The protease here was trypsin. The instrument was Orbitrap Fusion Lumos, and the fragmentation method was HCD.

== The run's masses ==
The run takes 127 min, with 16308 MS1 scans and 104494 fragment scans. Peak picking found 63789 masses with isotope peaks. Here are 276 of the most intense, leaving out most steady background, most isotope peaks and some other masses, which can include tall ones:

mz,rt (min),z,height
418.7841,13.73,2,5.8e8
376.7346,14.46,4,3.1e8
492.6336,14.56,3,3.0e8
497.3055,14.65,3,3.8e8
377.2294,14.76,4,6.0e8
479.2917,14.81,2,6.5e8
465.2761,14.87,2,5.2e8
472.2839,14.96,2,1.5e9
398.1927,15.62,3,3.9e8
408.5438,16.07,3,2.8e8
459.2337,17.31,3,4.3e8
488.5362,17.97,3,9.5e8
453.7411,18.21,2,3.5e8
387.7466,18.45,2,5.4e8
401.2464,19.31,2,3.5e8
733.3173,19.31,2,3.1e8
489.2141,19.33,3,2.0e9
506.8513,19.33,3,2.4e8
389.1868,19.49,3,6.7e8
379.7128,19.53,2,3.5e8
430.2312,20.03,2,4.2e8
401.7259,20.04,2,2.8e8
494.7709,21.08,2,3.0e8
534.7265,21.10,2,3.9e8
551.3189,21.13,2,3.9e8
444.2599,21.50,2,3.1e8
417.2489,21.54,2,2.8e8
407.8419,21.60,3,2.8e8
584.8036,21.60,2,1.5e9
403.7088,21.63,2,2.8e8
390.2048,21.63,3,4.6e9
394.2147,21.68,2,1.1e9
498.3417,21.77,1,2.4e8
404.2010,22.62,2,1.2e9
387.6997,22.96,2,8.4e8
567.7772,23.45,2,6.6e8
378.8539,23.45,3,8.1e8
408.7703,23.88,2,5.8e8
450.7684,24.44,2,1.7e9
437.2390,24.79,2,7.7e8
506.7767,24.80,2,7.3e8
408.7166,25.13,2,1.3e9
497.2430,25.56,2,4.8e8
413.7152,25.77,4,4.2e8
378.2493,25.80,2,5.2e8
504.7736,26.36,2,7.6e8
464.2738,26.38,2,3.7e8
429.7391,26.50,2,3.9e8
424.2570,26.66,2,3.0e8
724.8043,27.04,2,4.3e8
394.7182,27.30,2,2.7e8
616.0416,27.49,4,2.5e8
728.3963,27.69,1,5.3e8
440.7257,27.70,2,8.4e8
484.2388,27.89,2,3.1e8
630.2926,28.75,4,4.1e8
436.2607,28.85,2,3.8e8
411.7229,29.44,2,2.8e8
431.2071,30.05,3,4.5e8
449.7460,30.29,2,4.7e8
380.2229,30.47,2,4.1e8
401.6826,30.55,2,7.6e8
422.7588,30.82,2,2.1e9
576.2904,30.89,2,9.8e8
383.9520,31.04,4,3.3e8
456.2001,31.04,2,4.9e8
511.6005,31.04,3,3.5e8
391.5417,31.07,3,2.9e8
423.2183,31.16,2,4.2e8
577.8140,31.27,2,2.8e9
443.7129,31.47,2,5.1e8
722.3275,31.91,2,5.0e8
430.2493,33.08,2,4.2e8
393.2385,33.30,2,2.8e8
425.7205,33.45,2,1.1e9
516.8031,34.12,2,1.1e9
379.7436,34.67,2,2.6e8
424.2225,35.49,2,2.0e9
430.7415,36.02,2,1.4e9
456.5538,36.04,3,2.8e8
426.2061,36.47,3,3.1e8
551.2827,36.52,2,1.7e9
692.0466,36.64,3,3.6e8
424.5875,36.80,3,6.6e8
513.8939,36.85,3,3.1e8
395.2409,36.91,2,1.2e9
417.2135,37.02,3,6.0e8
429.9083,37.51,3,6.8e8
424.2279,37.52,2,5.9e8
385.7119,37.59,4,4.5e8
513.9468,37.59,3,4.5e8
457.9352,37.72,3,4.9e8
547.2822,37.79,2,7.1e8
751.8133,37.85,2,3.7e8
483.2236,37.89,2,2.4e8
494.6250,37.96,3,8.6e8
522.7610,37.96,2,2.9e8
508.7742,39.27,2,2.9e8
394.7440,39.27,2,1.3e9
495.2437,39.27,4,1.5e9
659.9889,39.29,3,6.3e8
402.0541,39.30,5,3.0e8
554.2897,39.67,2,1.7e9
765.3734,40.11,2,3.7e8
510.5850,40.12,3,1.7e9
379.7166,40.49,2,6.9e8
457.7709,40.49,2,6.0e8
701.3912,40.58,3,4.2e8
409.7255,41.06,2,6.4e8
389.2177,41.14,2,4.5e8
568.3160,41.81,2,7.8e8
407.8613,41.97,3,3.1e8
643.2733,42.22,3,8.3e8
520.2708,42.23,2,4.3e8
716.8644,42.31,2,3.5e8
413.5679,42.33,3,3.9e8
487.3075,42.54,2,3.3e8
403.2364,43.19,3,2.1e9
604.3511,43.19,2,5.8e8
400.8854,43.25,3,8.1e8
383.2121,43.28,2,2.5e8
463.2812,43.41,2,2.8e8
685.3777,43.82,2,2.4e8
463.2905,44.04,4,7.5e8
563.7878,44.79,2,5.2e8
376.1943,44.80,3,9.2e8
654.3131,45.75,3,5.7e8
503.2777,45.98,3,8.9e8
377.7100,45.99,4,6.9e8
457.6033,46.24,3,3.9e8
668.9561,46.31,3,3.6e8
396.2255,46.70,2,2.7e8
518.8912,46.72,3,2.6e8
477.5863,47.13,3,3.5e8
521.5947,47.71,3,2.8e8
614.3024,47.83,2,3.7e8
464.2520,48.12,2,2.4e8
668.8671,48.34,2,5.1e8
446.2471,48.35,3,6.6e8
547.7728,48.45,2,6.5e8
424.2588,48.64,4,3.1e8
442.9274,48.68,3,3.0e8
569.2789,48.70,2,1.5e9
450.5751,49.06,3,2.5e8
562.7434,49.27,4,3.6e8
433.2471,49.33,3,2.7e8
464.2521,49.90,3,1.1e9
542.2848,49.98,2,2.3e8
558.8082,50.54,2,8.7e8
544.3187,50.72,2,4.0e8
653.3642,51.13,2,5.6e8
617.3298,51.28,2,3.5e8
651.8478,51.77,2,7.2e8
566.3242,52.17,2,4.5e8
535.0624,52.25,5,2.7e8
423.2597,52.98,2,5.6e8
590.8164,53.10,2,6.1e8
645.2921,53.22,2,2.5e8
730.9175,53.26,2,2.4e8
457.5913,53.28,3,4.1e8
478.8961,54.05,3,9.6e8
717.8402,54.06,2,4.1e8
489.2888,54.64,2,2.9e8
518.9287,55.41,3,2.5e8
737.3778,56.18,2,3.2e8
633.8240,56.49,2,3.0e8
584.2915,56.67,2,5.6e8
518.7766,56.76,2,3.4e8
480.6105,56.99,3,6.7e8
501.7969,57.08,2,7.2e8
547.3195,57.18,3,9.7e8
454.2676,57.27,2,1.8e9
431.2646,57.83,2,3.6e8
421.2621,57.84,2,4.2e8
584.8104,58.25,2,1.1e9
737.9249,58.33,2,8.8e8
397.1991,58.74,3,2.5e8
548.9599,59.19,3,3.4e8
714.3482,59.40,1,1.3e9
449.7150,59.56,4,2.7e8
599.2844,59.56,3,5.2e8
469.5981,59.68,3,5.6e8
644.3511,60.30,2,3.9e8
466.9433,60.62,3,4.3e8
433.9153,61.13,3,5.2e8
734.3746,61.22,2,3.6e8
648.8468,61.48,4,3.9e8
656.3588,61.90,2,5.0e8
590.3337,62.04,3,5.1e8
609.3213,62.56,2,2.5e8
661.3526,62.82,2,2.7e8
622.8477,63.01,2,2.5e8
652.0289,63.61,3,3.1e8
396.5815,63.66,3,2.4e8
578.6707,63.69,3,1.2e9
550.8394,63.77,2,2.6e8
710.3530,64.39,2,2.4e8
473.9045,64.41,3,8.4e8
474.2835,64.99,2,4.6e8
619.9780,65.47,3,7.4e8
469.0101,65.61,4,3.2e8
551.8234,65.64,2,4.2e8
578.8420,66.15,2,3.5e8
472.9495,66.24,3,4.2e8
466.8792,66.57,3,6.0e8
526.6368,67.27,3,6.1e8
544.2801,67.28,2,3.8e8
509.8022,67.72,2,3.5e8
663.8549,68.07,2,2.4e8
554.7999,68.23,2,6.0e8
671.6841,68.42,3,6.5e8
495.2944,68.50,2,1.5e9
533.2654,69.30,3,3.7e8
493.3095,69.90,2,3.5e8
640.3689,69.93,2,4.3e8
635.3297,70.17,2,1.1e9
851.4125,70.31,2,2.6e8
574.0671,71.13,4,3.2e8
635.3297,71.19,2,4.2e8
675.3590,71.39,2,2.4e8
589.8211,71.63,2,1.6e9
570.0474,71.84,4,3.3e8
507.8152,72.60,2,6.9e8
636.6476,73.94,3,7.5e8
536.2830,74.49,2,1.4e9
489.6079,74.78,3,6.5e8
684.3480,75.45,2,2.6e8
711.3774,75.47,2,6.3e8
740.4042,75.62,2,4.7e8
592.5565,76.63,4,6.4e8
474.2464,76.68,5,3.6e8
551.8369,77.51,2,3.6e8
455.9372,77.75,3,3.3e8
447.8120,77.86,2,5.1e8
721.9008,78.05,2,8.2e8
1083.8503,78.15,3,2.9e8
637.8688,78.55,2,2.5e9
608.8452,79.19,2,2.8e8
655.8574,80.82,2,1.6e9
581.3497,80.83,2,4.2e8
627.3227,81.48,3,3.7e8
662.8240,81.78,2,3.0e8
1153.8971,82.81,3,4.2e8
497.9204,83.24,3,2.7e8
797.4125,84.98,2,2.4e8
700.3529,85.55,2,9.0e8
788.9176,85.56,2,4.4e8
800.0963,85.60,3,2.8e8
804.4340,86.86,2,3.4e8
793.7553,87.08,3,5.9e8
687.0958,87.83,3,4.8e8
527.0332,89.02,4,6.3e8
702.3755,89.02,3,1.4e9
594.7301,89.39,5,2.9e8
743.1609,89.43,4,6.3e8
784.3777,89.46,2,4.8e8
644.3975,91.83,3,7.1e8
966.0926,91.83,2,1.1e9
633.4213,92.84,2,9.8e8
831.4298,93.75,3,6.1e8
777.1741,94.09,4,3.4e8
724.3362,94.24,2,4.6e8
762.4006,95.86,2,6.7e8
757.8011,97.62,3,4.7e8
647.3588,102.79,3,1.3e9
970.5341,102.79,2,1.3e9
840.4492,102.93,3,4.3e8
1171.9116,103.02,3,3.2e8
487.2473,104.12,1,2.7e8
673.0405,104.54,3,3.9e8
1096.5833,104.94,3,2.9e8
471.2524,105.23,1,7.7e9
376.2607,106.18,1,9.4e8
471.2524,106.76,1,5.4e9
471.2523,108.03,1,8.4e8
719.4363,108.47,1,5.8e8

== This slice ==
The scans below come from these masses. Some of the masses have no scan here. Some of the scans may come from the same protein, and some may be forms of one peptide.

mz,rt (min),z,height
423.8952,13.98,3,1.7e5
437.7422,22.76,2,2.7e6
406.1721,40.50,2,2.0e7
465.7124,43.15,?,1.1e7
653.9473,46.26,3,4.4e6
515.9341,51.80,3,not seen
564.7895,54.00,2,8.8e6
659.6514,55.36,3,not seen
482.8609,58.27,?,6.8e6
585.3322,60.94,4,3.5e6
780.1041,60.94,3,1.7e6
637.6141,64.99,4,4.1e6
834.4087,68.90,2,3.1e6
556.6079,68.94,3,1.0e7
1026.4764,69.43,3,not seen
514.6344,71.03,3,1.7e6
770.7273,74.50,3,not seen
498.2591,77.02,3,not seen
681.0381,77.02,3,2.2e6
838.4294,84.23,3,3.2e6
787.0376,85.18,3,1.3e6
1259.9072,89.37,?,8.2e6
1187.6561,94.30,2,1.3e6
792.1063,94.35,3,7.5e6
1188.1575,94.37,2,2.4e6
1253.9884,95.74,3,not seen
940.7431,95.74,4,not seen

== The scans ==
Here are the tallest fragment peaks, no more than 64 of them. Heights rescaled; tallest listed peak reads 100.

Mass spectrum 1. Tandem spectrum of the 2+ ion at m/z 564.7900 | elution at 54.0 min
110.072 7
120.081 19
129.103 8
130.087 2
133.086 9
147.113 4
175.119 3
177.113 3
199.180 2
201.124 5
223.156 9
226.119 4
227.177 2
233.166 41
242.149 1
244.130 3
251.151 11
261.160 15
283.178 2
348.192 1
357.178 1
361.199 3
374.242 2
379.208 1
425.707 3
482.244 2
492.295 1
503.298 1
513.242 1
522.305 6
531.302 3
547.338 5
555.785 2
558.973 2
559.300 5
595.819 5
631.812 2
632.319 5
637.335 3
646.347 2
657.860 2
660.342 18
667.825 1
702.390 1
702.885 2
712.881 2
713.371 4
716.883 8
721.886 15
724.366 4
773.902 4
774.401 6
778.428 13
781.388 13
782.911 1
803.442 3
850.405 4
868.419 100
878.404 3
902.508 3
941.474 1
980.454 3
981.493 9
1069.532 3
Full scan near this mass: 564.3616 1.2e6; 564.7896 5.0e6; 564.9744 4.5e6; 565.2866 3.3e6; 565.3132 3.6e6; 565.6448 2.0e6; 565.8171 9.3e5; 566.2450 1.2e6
Fragment annotation: y1 (175.119), y4 (522.305), y5 (637.335), y6 (724.366), y7 (781.388), y8 (868.419), y9 (981.493), b2 (261.160), b3 (348.192), y8-H2O (850.405), y8-H2O++ (425.707), y9-H2O++ (482.244), a2 (233.166), p-H2O++ (555.785), int(LS) (201.124), immonium F (120.081)
First choice: FLSGSDYAIR
ID confidence: 99%

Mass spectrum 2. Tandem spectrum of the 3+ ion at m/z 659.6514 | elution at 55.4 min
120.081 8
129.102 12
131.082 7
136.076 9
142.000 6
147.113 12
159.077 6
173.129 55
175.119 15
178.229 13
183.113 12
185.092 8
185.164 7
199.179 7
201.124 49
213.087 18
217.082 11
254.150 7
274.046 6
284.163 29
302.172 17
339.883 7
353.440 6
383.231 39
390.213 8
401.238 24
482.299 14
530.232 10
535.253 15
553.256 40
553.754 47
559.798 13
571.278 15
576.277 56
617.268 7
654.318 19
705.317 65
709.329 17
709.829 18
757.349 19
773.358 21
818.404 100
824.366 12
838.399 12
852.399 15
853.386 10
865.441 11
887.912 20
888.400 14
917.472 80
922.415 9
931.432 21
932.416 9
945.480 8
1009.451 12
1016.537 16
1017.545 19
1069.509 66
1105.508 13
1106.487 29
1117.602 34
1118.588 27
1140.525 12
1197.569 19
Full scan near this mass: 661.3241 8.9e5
Fragment annotation: y1 (175.119), y4 (571.278), y5 (757.349), y8 (1069.509), y8++ (535.253), y9 (1140.525), y10 (1197.569), y12++ (709.329), y14++ (773.358), y16++ (852.399), y17++ (887.912), y18++ (931.432), b2 (201.124), y18-H2O++ (922.415), b2-H2O (183.113), b3-H2O (254.150), a2 (173.129), immonium Y (136.076), y12++ isotope (709.829)
First choice: ISAGTGAGYGAPSQWMQHR via the M+2 peak
ID confidence: 99%

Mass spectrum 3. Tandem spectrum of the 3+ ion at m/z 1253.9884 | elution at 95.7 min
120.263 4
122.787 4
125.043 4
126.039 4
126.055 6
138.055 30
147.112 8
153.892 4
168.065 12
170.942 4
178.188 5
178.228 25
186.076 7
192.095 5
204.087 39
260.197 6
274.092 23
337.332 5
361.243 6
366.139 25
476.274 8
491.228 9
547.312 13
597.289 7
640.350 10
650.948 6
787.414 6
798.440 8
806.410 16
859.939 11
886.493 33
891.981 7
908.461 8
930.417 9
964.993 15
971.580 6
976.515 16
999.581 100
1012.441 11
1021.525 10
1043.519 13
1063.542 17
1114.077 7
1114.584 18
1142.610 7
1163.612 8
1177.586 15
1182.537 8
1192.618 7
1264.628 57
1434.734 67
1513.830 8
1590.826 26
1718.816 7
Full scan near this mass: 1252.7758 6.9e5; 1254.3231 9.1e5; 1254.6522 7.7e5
Fragment annotation: y1 (147.112), y2 (260.197), y3 (361.243), y4 (476.274), y5 (547.312), y7 (806.410), y9 (976.515), y10 (1063.542), y11 (1177.586), y12 (1264.628), y14 (1434.734), y16 (1590.826), y17++ (859.939), b5 (640.350), b6 (787.414), b7 (886.493), b8 (999.581), b16++ (964.993), b17++ (1021.525), b19++ (1114.077), b20++ (1163.612), b14-H2O++ (798.440), a8 (971.580), b19++ isotope (1114.584)
First choice: RNQLQFVLPDSLTTWEIQGVGISNSGIC[+57.0215]VADTLK
ID confidence: 99%

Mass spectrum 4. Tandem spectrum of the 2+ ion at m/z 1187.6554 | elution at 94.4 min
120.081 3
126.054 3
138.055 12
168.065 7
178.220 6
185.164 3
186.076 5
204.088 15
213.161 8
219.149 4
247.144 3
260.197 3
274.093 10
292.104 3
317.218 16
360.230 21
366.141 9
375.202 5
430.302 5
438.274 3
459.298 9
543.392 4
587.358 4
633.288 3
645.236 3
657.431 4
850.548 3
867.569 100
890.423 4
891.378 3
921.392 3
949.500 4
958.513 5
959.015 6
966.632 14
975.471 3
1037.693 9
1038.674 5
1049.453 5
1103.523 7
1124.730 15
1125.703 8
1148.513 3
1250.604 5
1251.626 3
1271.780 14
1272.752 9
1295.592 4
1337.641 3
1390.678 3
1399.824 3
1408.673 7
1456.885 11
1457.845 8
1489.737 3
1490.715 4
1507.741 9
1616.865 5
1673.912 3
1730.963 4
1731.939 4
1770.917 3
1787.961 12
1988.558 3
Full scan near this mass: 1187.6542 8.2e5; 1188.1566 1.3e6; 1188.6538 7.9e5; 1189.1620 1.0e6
Fragment annotation: y2 (260.197), y3 (317.218), y4 (430.302), y5 (543.392), y6 (657.431), y8 (867.569), y9 (966.632), y12 (1271.780), y13 (1399.824), y15 (1616.865), y16 (1673.912), y18 (1787.961), y19++ (958.513), b2 (213.161), b3 (360.230), b4 (459.298), b5 (587.358), b10 (975.471), b11 (1103.523), b12 (1250.604), b13 (1337.641), b14 (1408.673), b15 (1507.741), y8-NH3 (850.548), y18-NH3 (1770.917), y19-H2O++ (949.500), b14-H2O (1390.678), b15-H2O (1489.737), b15-NH3 (1490.715), a2 (185.164), int(FV-CO) (219.149), int(FV) (247.144), int(FVQ) (375.202), int(PLNL) (438.274), immonium F (120.081), y19++ isotope (959.015)
First choice: VIFVQGGGC[+57.0215]GQFSAVPLNLIGLK
ID confidence: 99%

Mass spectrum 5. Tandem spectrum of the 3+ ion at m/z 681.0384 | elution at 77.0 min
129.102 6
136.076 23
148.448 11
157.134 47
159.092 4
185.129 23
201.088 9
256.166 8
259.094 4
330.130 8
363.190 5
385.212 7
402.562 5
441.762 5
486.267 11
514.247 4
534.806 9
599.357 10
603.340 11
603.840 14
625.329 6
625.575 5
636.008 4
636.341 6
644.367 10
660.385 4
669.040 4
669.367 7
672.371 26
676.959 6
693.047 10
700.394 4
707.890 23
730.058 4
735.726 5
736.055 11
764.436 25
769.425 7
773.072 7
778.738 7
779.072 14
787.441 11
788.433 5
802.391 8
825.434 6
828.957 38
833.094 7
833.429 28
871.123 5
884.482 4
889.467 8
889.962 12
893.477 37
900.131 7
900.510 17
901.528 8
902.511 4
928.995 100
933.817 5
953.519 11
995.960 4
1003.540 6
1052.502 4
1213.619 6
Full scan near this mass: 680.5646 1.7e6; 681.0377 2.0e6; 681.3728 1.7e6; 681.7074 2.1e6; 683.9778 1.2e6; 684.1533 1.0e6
Fragment annotation: y3 (363.190), y6 (644.367), y12++ (672.371), y13++ (707.890), y14++ (764.436), y15++ (828.957), y16++ (893.477), y17++ (928.995), b2 (185.129), b3 (256.166), b4 (385.212), b5 (514.247), y1-H2O (129.102), y16-H2O++ (884.482), a2 (157.134), int(AE) (201.088), int(EE) (259.094), int(AEE) (330.130)
First choice: AIAEELAPERGFLPLASEK
ID confidence: 90%

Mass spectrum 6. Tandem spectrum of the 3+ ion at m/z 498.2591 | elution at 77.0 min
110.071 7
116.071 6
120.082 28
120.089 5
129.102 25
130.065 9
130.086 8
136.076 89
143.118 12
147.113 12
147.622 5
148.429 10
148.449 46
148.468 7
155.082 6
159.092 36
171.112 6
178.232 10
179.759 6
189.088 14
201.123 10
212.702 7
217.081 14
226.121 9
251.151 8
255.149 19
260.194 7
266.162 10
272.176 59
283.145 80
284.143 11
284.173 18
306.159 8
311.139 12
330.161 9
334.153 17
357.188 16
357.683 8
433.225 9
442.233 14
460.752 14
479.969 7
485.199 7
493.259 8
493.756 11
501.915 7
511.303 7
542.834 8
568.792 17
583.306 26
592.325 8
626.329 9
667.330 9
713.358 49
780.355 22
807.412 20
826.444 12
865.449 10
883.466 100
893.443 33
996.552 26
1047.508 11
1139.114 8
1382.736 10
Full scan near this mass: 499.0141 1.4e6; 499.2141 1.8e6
Fragment annotation: y1 (147.113), y2 (284.173), y4 (511.303), y5 (626.329), y6 (713.358), y6++ (357.188), y7 (826.444), y8 (883.466), y8++ (442.233), y9 (996.552), b2 (311.139), b5 (667.330), y1-H2O (129.102), y1-NH3 (130.086), y2-H2O (266.162), y8-H2O (865.449), y8-H2O++ (433.225), y10-NH3++ (583.306), a2 (283.145), int(IG-CO) (143.118), int(IG) (171.112), int(LS) (201.123), immonium H (110.071), immonium F (120.082), immonium Y (136.076), immonium W (159.092)
First choice: YFWIGLSDVQHK
ID confidence: 99%

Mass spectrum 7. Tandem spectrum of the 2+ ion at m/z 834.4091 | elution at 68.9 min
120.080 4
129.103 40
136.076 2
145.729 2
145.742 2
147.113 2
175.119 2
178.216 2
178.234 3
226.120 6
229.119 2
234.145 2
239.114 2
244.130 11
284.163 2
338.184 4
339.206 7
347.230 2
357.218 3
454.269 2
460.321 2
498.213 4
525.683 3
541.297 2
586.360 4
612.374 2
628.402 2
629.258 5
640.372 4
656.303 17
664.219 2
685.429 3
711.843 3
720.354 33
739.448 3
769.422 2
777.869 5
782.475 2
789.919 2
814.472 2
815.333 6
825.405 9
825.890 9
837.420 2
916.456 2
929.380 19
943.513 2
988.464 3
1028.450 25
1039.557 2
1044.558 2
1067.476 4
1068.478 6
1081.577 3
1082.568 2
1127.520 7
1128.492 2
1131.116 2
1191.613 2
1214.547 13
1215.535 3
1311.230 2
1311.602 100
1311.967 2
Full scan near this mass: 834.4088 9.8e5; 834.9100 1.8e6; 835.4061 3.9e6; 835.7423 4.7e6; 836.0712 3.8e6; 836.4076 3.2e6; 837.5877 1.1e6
Fragment annotation: y1 (175.119), y2 (338.184), y3 (498.213), y4 (629.258), y5 (815.333), y6 (929.380), y7 (1028.450), y8 (1127.520), y9 (1214.547), y10 (1311.602), y10++ (656.303), y11++ (720.354), y12++ (777.869), b2 (229.119), b3 (357.218), b4 (454.269), b5 (541.297), b6 (640.372), b7 (739.448), b9 (1039.557), y11-NH3++ (711.843), b3-H2O (339.206), a6 (612.374), p-H2O++ (825.405), p-NH3++ (825.890), int(DK) (244.130), int(PSV) (284.163), immonium Y (136.076)
First choice: LDKPSVVNWMC[+57.0215]YR
ID confidence: 99%

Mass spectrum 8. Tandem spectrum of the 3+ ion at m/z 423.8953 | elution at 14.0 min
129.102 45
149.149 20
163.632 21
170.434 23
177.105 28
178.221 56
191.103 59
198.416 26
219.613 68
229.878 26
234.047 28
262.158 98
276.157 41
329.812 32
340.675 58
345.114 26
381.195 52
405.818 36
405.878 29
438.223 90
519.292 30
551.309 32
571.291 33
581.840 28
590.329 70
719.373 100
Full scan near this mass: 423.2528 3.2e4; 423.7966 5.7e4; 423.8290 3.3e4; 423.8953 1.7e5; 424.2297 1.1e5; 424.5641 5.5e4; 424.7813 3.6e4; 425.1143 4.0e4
Fragment annotation: y4 (519.292), y5 (590.329), y6 (719.373), b3 (381.195), b3++ (191.103), b4 (438.223), b4++ (219.613), b5 (551.309), b5++ (276.157), b6++ (340.675), y1-H2O (129.102)
First choice: RSHGLEASERK
ID confidence: 99%

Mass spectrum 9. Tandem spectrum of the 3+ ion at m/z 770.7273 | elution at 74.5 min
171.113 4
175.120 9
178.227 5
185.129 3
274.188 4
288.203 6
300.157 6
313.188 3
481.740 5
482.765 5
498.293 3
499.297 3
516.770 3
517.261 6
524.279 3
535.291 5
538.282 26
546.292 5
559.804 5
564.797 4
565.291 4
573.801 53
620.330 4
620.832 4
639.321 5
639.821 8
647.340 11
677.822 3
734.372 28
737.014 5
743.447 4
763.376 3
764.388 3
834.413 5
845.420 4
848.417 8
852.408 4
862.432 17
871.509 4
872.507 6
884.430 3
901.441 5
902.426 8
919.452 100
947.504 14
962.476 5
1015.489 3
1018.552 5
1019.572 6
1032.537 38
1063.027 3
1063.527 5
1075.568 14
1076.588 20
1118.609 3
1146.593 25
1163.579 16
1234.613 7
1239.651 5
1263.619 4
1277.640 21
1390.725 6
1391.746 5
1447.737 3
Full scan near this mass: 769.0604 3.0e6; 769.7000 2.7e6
Fragment annotation: y1 (175.120), y2 (288.203), y4 (546.292), y5 (647.340), y6 (734.372), y7 (862.432), y8 (919.452), y9 (1032.537), y9++ (516.770), y10 (1163.579), y11 (1234.613), y18++ (1063.027), b2 (185.129), b3 (313.188), b8 (947.504), b9 (1075.568), b9++ (538.282), b10 (1146.593), b10++ (573.801), b11 (1277.640), b11++ (639.321), b12 (1390.725), b13 (1447.737), y8-H2O (901.441), y8-NH3 (902.426), b10-H2O++ (564.797), b10-NH3++ (565.291), p-H2O+++ (764.388), int(LG) (171.113), b11++ isotope (639.821), y18++ isotope (1063.527)
First choice: LAQYRSEVQAMLGQSTEELR via the M+1 peak
ID confidence: 99%

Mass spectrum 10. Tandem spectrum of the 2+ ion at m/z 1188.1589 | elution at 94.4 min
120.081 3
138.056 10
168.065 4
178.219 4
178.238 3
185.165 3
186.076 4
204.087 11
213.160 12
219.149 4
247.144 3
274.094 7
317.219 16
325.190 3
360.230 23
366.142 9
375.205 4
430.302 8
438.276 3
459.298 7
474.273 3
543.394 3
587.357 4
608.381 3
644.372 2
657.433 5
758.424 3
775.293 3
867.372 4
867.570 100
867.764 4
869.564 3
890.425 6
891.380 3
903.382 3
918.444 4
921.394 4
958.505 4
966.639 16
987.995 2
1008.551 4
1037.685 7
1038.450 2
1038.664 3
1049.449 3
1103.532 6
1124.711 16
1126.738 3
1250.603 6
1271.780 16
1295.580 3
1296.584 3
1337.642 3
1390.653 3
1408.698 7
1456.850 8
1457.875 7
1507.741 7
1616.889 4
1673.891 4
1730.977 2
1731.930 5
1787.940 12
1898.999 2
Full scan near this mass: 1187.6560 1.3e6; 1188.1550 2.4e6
Fragment annotation: y3 (317.219), y4 (430.302), y5 (543.394), y6 (657.433), y8 (867.570), y9 (966.639), y10 (1037.685), y11 (1124.711), y12 (1271.780), y14 (1456.850), y15 (1616.889), y16 (1673.891), y18 (1787.940), y19++ (958.505), b2 (213.160), b3 (360.230), b4 (459.298), b5 (587.357), b6 (644.372), b8 (758.424), b9 (918.444), b11 (1103.532), b12 (1250.603), b13 (1337.642), b15 (1507.741), y19-NH3 (1898.999), b14-H2O (1390.653), a2 (185.165), int(FV-CO) (219.149), int(FV) (247.144), int(PLN) (325.190), int(FVQ) (375.205), int(PLNL) (438.276), int(PLNLIG) (608.381), immonium F (120.081)
First choice: VIFVQGGGC[+57.0215]GQFSAVPLNLIGLK via the M+1 peak
ID confidence: 99%

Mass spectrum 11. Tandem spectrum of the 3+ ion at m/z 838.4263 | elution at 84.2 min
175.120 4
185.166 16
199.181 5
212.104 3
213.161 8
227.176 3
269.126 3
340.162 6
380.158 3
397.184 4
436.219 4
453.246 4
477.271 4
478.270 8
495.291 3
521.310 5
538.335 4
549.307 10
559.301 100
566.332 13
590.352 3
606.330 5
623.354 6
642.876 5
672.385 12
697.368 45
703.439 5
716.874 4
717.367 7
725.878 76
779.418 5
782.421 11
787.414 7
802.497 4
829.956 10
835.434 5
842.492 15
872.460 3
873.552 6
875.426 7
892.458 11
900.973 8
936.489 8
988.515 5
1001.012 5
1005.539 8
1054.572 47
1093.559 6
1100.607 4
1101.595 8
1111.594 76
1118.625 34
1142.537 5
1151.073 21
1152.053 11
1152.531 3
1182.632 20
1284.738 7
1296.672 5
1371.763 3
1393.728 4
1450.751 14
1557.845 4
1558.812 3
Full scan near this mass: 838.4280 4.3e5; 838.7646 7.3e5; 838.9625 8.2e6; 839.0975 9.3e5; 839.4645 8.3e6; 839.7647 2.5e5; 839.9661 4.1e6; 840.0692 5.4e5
Fragment annotation: y4 (477.271), y5 (590.352), y6 (703.439), y7 (802.497), y8 (873.552), y11 (1284.738), y11++ (642.876), y12 (1371.763), y14 (1557.845), y14++ (779.418), y15++ (872.460), y16++ (900.973), y17++ (936.489), y18++ (1001.012), y20++ (1093.559), y21++ (1151.073), b2 (213.161), y16-NH3++ (892.458), y21-NH3++ (1142.537), a2 (185.166)
First choice: IVDGQEAGWGESPWQAVLLDSKK
ID confidence: 99%
Apparently also in the isolation window: LLGPNAGPDGLIPWTR (2+, m/z 838.96): y1 (175.120), b2 (227.176), y4 (559.301), b6 (566.332), b7 (623.354), y5 (672.385), b9 (835.434), y7 (842.492), b11 (1005.539), y9 (1054.572), y10 (1111.594), b12 (1118.625), y11 (1182.632), y12 (1296.672), y13 (1393.728), y14 (1450.751)

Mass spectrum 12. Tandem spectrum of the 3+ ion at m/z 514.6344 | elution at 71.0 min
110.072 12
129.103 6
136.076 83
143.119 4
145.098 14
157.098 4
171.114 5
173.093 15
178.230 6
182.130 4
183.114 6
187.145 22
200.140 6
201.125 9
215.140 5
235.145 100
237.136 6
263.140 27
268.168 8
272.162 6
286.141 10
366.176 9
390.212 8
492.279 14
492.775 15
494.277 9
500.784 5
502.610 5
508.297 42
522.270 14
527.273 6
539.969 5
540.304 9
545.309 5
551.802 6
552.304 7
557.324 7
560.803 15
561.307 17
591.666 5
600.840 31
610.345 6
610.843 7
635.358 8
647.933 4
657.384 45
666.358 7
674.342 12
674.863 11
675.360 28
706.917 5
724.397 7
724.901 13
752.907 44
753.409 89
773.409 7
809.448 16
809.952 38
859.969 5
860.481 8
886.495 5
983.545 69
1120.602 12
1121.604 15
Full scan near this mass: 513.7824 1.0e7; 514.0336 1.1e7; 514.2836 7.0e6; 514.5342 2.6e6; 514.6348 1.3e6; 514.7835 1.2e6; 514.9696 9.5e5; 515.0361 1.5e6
Fragment annotation: y4 (545.309), y8++ (500.784), y9++ (557.324), y10++ (600.840), y11++ (657.384), y12++ (706.917), a2 (200.140), p-H2O+++ (508.297)
First choice: QVLSLRGELEQLR via the M+1 peak
ID confidence: 75%

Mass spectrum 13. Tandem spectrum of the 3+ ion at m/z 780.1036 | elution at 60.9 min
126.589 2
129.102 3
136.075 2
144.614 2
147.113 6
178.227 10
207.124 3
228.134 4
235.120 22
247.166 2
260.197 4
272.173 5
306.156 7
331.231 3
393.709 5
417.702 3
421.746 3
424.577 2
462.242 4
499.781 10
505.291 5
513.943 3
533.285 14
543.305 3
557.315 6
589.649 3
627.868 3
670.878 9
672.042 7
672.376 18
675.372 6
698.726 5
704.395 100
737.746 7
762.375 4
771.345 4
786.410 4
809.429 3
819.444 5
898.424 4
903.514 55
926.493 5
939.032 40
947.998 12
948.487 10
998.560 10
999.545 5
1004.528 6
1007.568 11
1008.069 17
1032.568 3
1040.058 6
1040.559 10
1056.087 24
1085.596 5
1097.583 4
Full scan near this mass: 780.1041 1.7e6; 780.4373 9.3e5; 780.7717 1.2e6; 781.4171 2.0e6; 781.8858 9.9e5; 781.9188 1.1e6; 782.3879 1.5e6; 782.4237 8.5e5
Fragment annotation: y1 (147.113), y2 (260.197), y3 (331.231), y9 (998.560), y9++ (499.781), y10 (1085.596), y10++ (543.305), y17++ (903.514), y18++ (939.032), y19++ (1007.568), y20++ (1056.087), y20+++ (704.395), b3 (228.134), b5 (462.242), b6 (533.285), b14++ (670.878), b17++ (819.444), b19++ (947.998), b20++ (1004.528), b21++ (1040.058), y1-H2O (129.102), a6 (505.291), int(PH-CO) (207.124), int(PH) (235.120), int(PHA) (306.156), y19++ isotope (1008.069), b21++ isotope (1040.559)
First choice: AGVPHAPVRTPGLSPAEEQLALK
ID confidence: 99%

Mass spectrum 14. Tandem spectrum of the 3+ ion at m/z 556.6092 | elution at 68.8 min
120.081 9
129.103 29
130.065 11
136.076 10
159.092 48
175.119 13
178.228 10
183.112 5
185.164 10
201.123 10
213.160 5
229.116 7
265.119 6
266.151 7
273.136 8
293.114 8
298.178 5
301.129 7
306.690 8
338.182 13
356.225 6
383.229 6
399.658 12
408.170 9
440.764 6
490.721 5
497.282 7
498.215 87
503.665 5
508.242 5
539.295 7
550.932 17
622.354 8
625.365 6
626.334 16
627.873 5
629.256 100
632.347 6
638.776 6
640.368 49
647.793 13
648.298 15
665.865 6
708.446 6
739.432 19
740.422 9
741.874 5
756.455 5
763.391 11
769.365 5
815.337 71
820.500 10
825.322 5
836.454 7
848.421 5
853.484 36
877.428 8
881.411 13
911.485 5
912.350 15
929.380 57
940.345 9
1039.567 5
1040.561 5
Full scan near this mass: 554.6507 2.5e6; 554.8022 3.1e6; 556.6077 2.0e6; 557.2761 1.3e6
Same neutral mass as scan 7, at another charge and at about the same time. Shared peaks include scan 7's b7, b9, y1, y2, y3, y4, y5 and y6.
Fragment annotation: y1 (175.119), y2 (338.182), y3 (498.215), y4 (629.256), y5 (815.337), y5++ (408.170), y6 (929.380), b2 (229.116), b6 (640.368), b7 (739.432), b8 (853.484), b9 (1039.567), y5-NH3++ (399.658), y6-NH3 (912.350), y10-NH3++ (647.793), b6-H2O (622.354), b8-NH3 (836.454), a2 (201.123), p-NH3+++ (550.932), int(NW-CO) (273.136), int(NW) (301.129), int(PSVV) (383.229), immonium Y (136.076), immonium W (159.092), y10-NH3++ isotope (648.298), b9 isotope (1040.561)
First choice: LDKPSVVNWMC[+57.0215]YR
ID confidence: 99%

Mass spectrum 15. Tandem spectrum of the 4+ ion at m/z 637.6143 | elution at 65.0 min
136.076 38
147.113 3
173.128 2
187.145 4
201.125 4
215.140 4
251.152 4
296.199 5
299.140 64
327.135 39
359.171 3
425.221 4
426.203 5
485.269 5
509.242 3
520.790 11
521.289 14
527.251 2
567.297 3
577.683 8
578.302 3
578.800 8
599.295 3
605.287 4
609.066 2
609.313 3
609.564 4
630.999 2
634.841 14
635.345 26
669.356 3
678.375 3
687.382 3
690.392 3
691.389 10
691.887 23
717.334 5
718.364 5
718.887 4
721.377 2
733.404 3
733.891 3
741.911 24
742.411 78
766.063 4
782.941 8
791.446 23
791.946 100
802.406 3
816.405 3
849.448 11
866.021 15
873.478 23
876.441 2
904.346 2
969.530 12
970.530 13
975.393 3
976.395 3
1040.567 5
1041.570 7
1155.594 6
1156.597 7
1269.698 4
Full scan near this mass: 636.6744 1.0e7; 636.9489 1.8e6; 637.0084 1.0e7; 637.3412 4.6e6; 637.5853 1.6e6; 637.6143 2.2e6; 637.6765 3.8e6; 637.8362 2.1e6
Fragment annotation: none made
First choice: unassigned

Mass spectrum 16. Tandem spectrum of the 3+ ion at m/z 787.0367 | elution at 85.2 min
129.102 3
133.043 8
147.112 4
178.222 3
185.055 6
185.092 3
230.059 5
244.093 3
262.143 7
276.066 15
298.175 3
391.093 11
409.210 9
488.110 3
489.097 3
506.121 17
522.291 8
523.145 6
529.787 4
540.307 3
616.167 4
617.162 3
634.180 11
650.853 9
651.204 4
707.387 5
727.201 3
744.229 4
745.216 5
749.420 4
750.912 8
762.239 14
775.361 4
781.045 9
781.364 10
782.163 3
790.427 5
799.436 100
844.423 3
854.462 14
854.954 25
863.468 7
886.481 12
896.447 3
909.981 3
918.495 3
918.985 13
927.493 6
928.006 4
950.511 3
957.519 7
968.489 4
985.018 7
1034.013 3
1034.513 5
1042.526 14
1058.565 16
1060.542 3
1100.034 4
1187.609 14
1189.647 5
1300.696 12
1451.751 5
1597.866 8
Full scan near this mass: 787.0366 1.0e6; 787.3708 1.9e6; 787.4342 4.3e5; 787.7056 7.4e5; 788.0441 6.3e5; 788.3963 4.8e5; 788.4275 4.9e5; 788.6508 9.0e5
Fragment annotation: y1 (147.112), y2 (262.143), y3 (409.210), y4 (522.291), y6 (749.420), y7 (886.481), y8 (957.519), y9 (1058.565), y9++ (529.787), y10 (1187.609), y11 (1300.696), y11++ (650.853), y12++ (707.387), y13++ (750.912), y14 (1597.866), y14++ (799.436), y15++ (863.468), y16++ (927.493), y17++ (985.018), y18++ (1042.526), y19++ (1100.034), b2 (276.066), b3 (391.093), b4 (506.121), b5 (634.180), b6 (762.239), y1-H2O (129.102), y14-H2O++ (790.427), y15-H2O++ (854.462), y15-NH3++ (854.954), y16-H2O++ (918.495), y16-NH3++ (918.985), y18-NH3++ (1034.013), b4-H2O (488.110), b5-H2O (616.167), b6-H2O (744.229), b6-NH3 (745.216), a1 (133.043), p-NH3+++ (781.364), int(PS) (185.092), int(DQ) (244.093), int(PSI) (298.175), int(PSILE) (540.307), y18-NH3++ isotope (1034.513)
First choice: C[+57.0215]DDDQQPSILETAHQVLFDK
ID confidence: 99%

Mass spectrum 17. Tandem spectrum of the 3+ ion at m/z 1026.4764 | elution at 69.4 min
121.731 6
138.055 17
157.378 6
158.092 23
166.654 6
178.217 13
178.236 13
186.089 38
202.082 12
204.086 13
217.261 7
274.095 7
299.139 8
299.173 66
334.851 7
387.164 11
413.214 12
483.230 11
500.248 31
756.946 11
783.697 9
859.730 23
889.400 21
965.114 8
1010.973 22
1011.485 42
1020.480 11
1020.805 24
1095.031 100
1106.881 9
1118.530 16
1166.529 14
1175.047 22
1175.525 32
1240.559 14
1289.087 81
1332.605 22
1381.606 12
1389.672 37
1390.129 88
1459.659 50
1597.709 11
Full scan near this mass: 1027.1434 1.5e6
Fragment annotation: y9 (1118.530), y12 (1459.659), y17++ (1010.973), y19++ (1095.031), y20++ (1175.047), y21++ (1240.559), y22++ (1289.087), y23++ (1332.605), b2 (186.089), b3 (299.173), b4 (413.214), b5 (500.248), b13 (1381.606), y20-NH3++ (1166.529), a2 (158.092), p-NH3+++ (1020.480), int(NS) (202.082), p-NH3+++ isotope (1020.805)
First choice: NAINSPMC[+57.0215]PAPVEVHPEDSLLEENEER via the M+1 peak
ID confidence: 90%

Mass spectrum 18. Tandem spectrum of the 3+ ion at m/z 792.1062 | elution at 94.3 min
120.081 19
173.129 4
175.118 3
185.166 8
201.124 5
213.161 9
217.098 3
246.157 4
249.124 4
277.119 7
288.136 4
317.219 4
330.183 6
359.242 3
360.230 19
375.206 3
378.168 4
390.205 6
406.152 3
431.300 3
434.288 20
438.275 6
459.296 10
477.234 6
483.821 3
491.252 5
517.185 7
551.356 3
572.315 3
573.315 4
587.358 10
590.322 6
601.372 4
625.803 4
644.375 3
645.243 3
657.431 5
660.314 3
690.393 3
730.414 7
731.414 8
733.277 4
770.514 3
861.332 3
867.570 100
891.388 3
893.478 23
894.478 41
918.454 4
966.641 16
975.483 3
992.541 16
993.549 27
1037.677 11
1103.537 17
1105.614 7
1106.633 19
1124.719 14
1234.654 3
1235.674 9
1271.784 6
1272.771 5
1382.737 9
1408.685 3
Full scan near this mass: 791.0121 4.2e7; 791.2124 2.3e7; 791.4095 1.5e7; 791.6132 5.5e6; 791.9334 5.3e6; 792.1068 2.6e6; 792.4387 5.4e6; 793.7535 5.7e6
Same neutral mass as scan 4, in a different charge state and at about the same time. The peaks in common include scan 4's b10, b11, b14, y3, y6, y8, y9 and y12.
Fragment annotation: y3 (317.219), y6 (657.431), y7 (770.514), y8 (867.570), y8++ (434.288), y9 (966.641), y9++ (483.821), y10 (1037.677), y11 (1124.719), y12 (1271.784), y18++ (894.478), b2 (213.161), b3 (360.230), b4 (459.296), b5 (587.358), b6 (644.375), b9 (918.454), b10 (975.483), b11 (1103.537), b14 (1408.685), a2 (185.166), a4 (431.300), int(FVQ) (375.206), int(PLNL) (438.275), int(PLNLI) (551.356), immonium F (120.081)
First choice: VIFVQGGGC[+57.0215]GQFSAVPLNLIGLK
ID confidence: 99%
Apparently also in the isolation window: VTFELVYEELLAR (2+, m/z 791.43): y1 (175.118), b2 (201.124), y2 (246.157), y3 (359.242), b4 (477.234), b5 (590.322), y5 (601.372), y6 (730.414), y7 (893.478), y8 (992.541)

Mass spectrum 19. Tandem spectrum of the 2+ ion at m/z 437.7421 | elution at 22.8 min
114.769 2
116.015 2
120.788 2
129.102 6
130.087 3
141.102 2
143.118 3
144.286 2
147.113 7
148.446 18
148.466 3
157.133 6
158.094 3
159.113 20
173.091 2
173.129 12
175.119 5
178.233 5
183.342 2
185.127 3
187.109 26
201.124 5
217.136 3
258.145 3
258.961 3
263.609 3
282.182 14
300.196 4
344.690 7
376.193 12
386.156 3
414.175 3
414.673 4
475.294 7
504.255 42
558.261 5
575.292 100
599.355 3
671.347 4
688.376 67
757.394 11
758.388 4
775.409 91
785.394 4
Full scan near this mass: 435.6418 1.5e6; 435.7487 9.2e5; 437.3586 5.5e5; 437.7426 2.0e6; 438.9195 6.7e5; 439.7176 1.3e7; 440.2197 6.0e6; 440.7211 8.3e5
Fragment annotation: y1 (175.119), y3 (376.193), y4 (504.255), y5 (575.292), y6 (688.376), y6++ (344.690), y7 (775.409), b2 (187.109), b3 (300.196), y1-NH3 (158.094), y5-NH3 (558.261), y6-NH3 (671.347), y7-H2O (757.394), y7-NH3 (758.388), b3-H2O (282.182), a2 (159.113), int(LA-CO) (157.133), int(SL-CO) (173.129), int(LA) (185.127), int(SL) (201.124)
First choice: VSLAQNSR
ID confidence: 99%

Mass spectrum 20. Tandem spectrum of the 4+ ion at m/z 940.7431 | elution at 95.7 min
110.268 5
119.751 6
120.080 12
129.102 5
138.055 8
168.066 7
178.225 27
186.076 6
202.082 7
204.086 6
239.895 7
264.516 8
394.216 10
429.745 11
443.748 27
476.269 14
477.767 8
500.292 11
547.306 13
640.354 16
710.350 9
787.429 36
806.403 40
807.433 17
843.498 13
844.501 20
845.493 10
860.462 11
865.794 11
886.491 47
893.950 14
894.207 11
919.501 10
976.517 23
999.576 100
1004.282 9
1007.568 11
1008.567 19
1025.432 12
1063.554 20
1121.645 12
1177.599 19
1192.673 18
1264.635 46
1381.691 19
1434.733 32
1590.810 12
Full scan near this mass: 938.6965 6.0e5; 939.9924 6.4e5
Same neutral mass as scan 3, in a different charge state and at about the same time. Shared peaks include that scan's y5, y7, y9, y10, y11, y12, y14 and y16.
Fragment annotation: y4 (476.269), y5 (547.306), y7 (806.403), y8 (919.501), y9 (976.517), y10 (1063.554), y11 (1177.599), y12 (1264.635), y14 (1434.733), y16 (1590.810), b5 (640.354), b6 (787.429), b6++ (394.216), b7 (886.491), b7++ (443.748), b8 (999.576), b8++ (500.292), b14++ (807.433), y1-H2O (129.102), int(SN) (202.082), immonium F (120.080)
First choice: RNQLQFVLPDSLTTWEIQGVGISNSGIC[+57.0215]VADTLK
ID confidence: 90%

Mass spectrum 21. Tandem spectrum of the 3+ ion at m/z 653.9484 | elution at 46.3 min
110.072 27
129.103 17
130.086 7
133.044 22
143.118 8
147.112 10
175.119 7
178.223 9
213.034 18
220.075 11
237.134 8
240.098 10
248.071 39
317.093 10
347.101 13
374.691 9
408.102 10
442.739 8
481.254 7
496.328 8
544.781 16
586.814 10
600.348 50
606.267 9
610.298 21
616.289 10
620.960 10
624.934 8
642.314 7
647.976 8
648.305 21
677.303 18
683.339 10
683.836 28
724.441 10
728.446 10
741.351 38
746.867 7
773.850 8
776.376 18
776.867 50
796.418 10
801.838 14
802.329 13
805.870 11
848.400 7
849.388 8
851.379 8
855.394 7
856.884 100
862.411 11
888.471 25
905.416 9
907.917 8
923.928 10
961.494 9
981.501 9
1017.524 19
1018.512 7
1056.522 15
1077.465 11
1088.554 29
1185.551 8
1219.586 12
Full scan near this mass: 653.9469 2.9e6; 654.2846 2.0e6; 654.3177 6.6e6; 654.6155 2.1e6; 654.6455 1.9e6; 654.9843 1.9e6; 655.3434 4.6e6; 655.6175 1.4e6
Fragment annotation: y1 (175.119), y5 (600.348), y6 (728.446), y7 (888.471), y8 (1017.524), y9 (1088.554), y9++ (544.781), y10 (1219.586), y10++ (610.298), y11++ (683.836), y12++ (741.351), y13++ (776.867), y14++ (856.884), y15+++ (624.934), b2 (248.071), b3 (408.102), a2 (220.075), int(C[+57.0215]AD) (347.101), immonium C(cam) (133.044)
First choice: SC[+57.0215]C[+57.0215]ADFMAEC[+57.0215]KPQVTR
ID confidence: 99%

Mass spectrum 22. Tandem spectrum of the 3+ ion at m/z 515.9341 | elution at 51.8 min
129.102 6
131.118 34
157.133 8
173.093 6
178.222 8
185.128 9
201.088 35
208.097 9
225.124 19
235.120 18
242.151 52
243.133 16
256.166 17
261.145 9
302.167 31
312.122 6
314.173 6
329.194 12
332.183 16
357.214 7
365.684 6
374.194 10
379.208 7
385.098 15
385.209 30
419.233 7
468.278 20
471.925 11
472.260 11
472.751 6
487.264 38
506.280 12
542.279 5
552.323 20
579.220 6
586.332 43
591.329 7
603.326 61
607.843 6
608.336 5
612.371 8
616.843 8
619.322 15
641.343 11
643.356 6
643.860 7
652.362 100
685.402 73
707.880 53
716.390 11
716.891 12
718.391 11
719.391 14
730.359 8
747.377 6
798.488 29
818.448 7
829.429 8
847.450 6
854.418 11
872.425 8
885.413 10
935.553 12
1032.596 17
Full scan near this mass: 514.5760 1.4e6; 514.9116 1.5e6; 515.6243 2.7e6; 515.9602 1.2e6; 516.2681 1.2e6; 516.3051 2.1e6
Fragment annotation: y3 (419.233), y4 (506.280), y5 (603.326), y5++ (302.167), b4 (379.208), b5 (542.279), b6 (641.343), b9 (872.425), b9-H2O (854.418)
First choice: AGHIYVSGSAPSFPR
ID confidence: 85%

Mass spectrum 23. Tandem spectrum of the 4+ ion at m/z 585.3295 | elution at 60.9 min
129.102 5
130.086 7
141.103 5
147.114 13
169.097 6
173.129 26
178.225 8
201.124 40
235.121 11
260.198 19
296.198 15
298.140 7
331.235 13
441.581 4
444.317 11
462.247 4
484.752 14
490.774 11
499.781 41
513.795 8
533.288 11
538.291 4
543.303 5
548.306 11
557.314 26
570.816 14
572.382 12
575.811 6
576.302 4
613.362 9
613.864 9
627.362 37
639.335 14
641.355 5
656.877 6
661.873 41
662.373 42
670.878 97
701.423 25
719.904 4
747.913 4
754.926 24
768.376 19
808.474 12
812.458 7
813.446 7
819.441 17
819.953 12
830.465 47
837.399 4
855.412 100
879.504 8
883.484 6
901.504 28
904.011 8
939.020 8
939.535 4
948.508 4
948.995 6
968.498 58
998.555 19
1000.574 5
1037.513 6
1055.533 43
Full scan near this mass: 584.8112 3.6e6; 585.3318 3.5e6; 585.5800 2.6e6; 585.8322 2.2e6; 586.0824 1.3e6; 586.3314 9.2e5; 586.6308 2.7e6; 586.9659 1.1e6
Same neutral mass as scan 13, at another charge and at about the same time. Recurring here: scan 13's b17++, y1, y2, y3, y9, y9++, y10++ and y18++.
Fragment annotation: y1 (147.114), y2 (260.198), y3 (331.235), y4 (444.317), y5 (572.382), y6 (701.423), y7 (830.465), y8 (901.504), y9 (998.555), y9++ (499.781), y10++ (543.303), y18++ (939.020), b5 (462.247), b6 (533.288), b12++ (570.816), b13++ (627.362), b14++ (670.878), b16++ (754.926), b17++ (819.441), y1-H2O (129.102), y1-NH3 (130.086), y7-H2O (812.458), y7-NH3 (813.446), y8-H2O (883.484), y9-H2O++ (490.774), b14-H2O++ (661.873), b14-NH3++ (662.373), int(AP-CO) (141.103), int(AP) (169.097), int(PH) (235.121), int(PAE) (298.140)
First choice: AGVPHAPVRTPGLSPAEEQLALK
ID confidence: 99%
Apparently also in the isolation window: LSISETYDLK (2+, m/z 584.81): b2 (201.124), y4 (538.291), y5 (639.335), y6 (768.376), y7 (855.412), y8 (968.498), y9 (1055.533)

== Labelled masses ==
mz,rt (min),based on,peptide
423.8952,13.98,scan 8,RSHGLEASERK
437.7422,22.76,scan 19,VSLAQNSR
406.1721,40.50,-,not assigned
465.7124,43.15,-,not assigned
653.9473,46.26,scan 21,SC[+57.0215]C[+57.0215]ADFMAEC[+57.0215]KPQVTR
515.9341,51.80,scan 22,AGHIYVSGSAPSFPR
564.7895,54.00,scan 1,FLSGSDYAIR
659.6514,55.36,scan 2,ISAGTGAGYGAPSQWMQHR via the M+2 peak
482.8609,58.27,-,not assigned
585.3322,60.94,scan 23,AGVPHAPVRTPGLSPAEEQLALK
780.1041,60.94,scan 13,AGVPHAPVRTPGLSPAEEQLALK
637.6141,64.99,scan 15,not assigned
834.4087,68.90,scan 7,LDKPSVVNWMC[+57.0215]YR
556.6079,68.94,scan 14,LDKPSVVNWMC[+57.0215]YR
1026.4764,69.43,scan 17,NAINSPMC[+57.0215]PAPVEVHPEDSLLEENEER via the M+1 peak
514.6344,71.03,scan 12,QVLSLRGELEQLR via the M+1 peak (uncertain)
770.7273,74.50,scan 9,LAQYRSEVQAMLGQSTEELR via the M+1 peak
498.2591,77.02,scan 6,YFWIGLSDVQHK
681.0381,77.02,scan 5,AIAEELAPERGFLPLASEK
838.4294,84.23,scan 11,IVDGQEAGWGESPWQAVLLDSKK
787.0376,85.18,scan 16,C[+57.0215]DDDQQPSILETAHQVLFDK
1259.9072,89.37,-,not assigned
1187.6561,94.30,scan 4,VIFVQGGGC[+57.0215]GQFSAVPLNLIGLK
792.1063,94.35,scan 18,VIFVQGGGC[+57.0215]GQFSAVPLNLIGLK
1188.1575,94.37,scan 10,VIFVQGGGC[+57.0215]GQFSAVPLNLIGLK via the M+1 peak
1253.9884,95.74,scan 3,RNQLQFVLPDSLTTWEIQGVGISNSGIC[+57.0215]VADTLK
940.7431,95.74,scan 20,RNQLQFVLPDSLTTWEIQGVGISNSGIC[+57.0215]VADTLK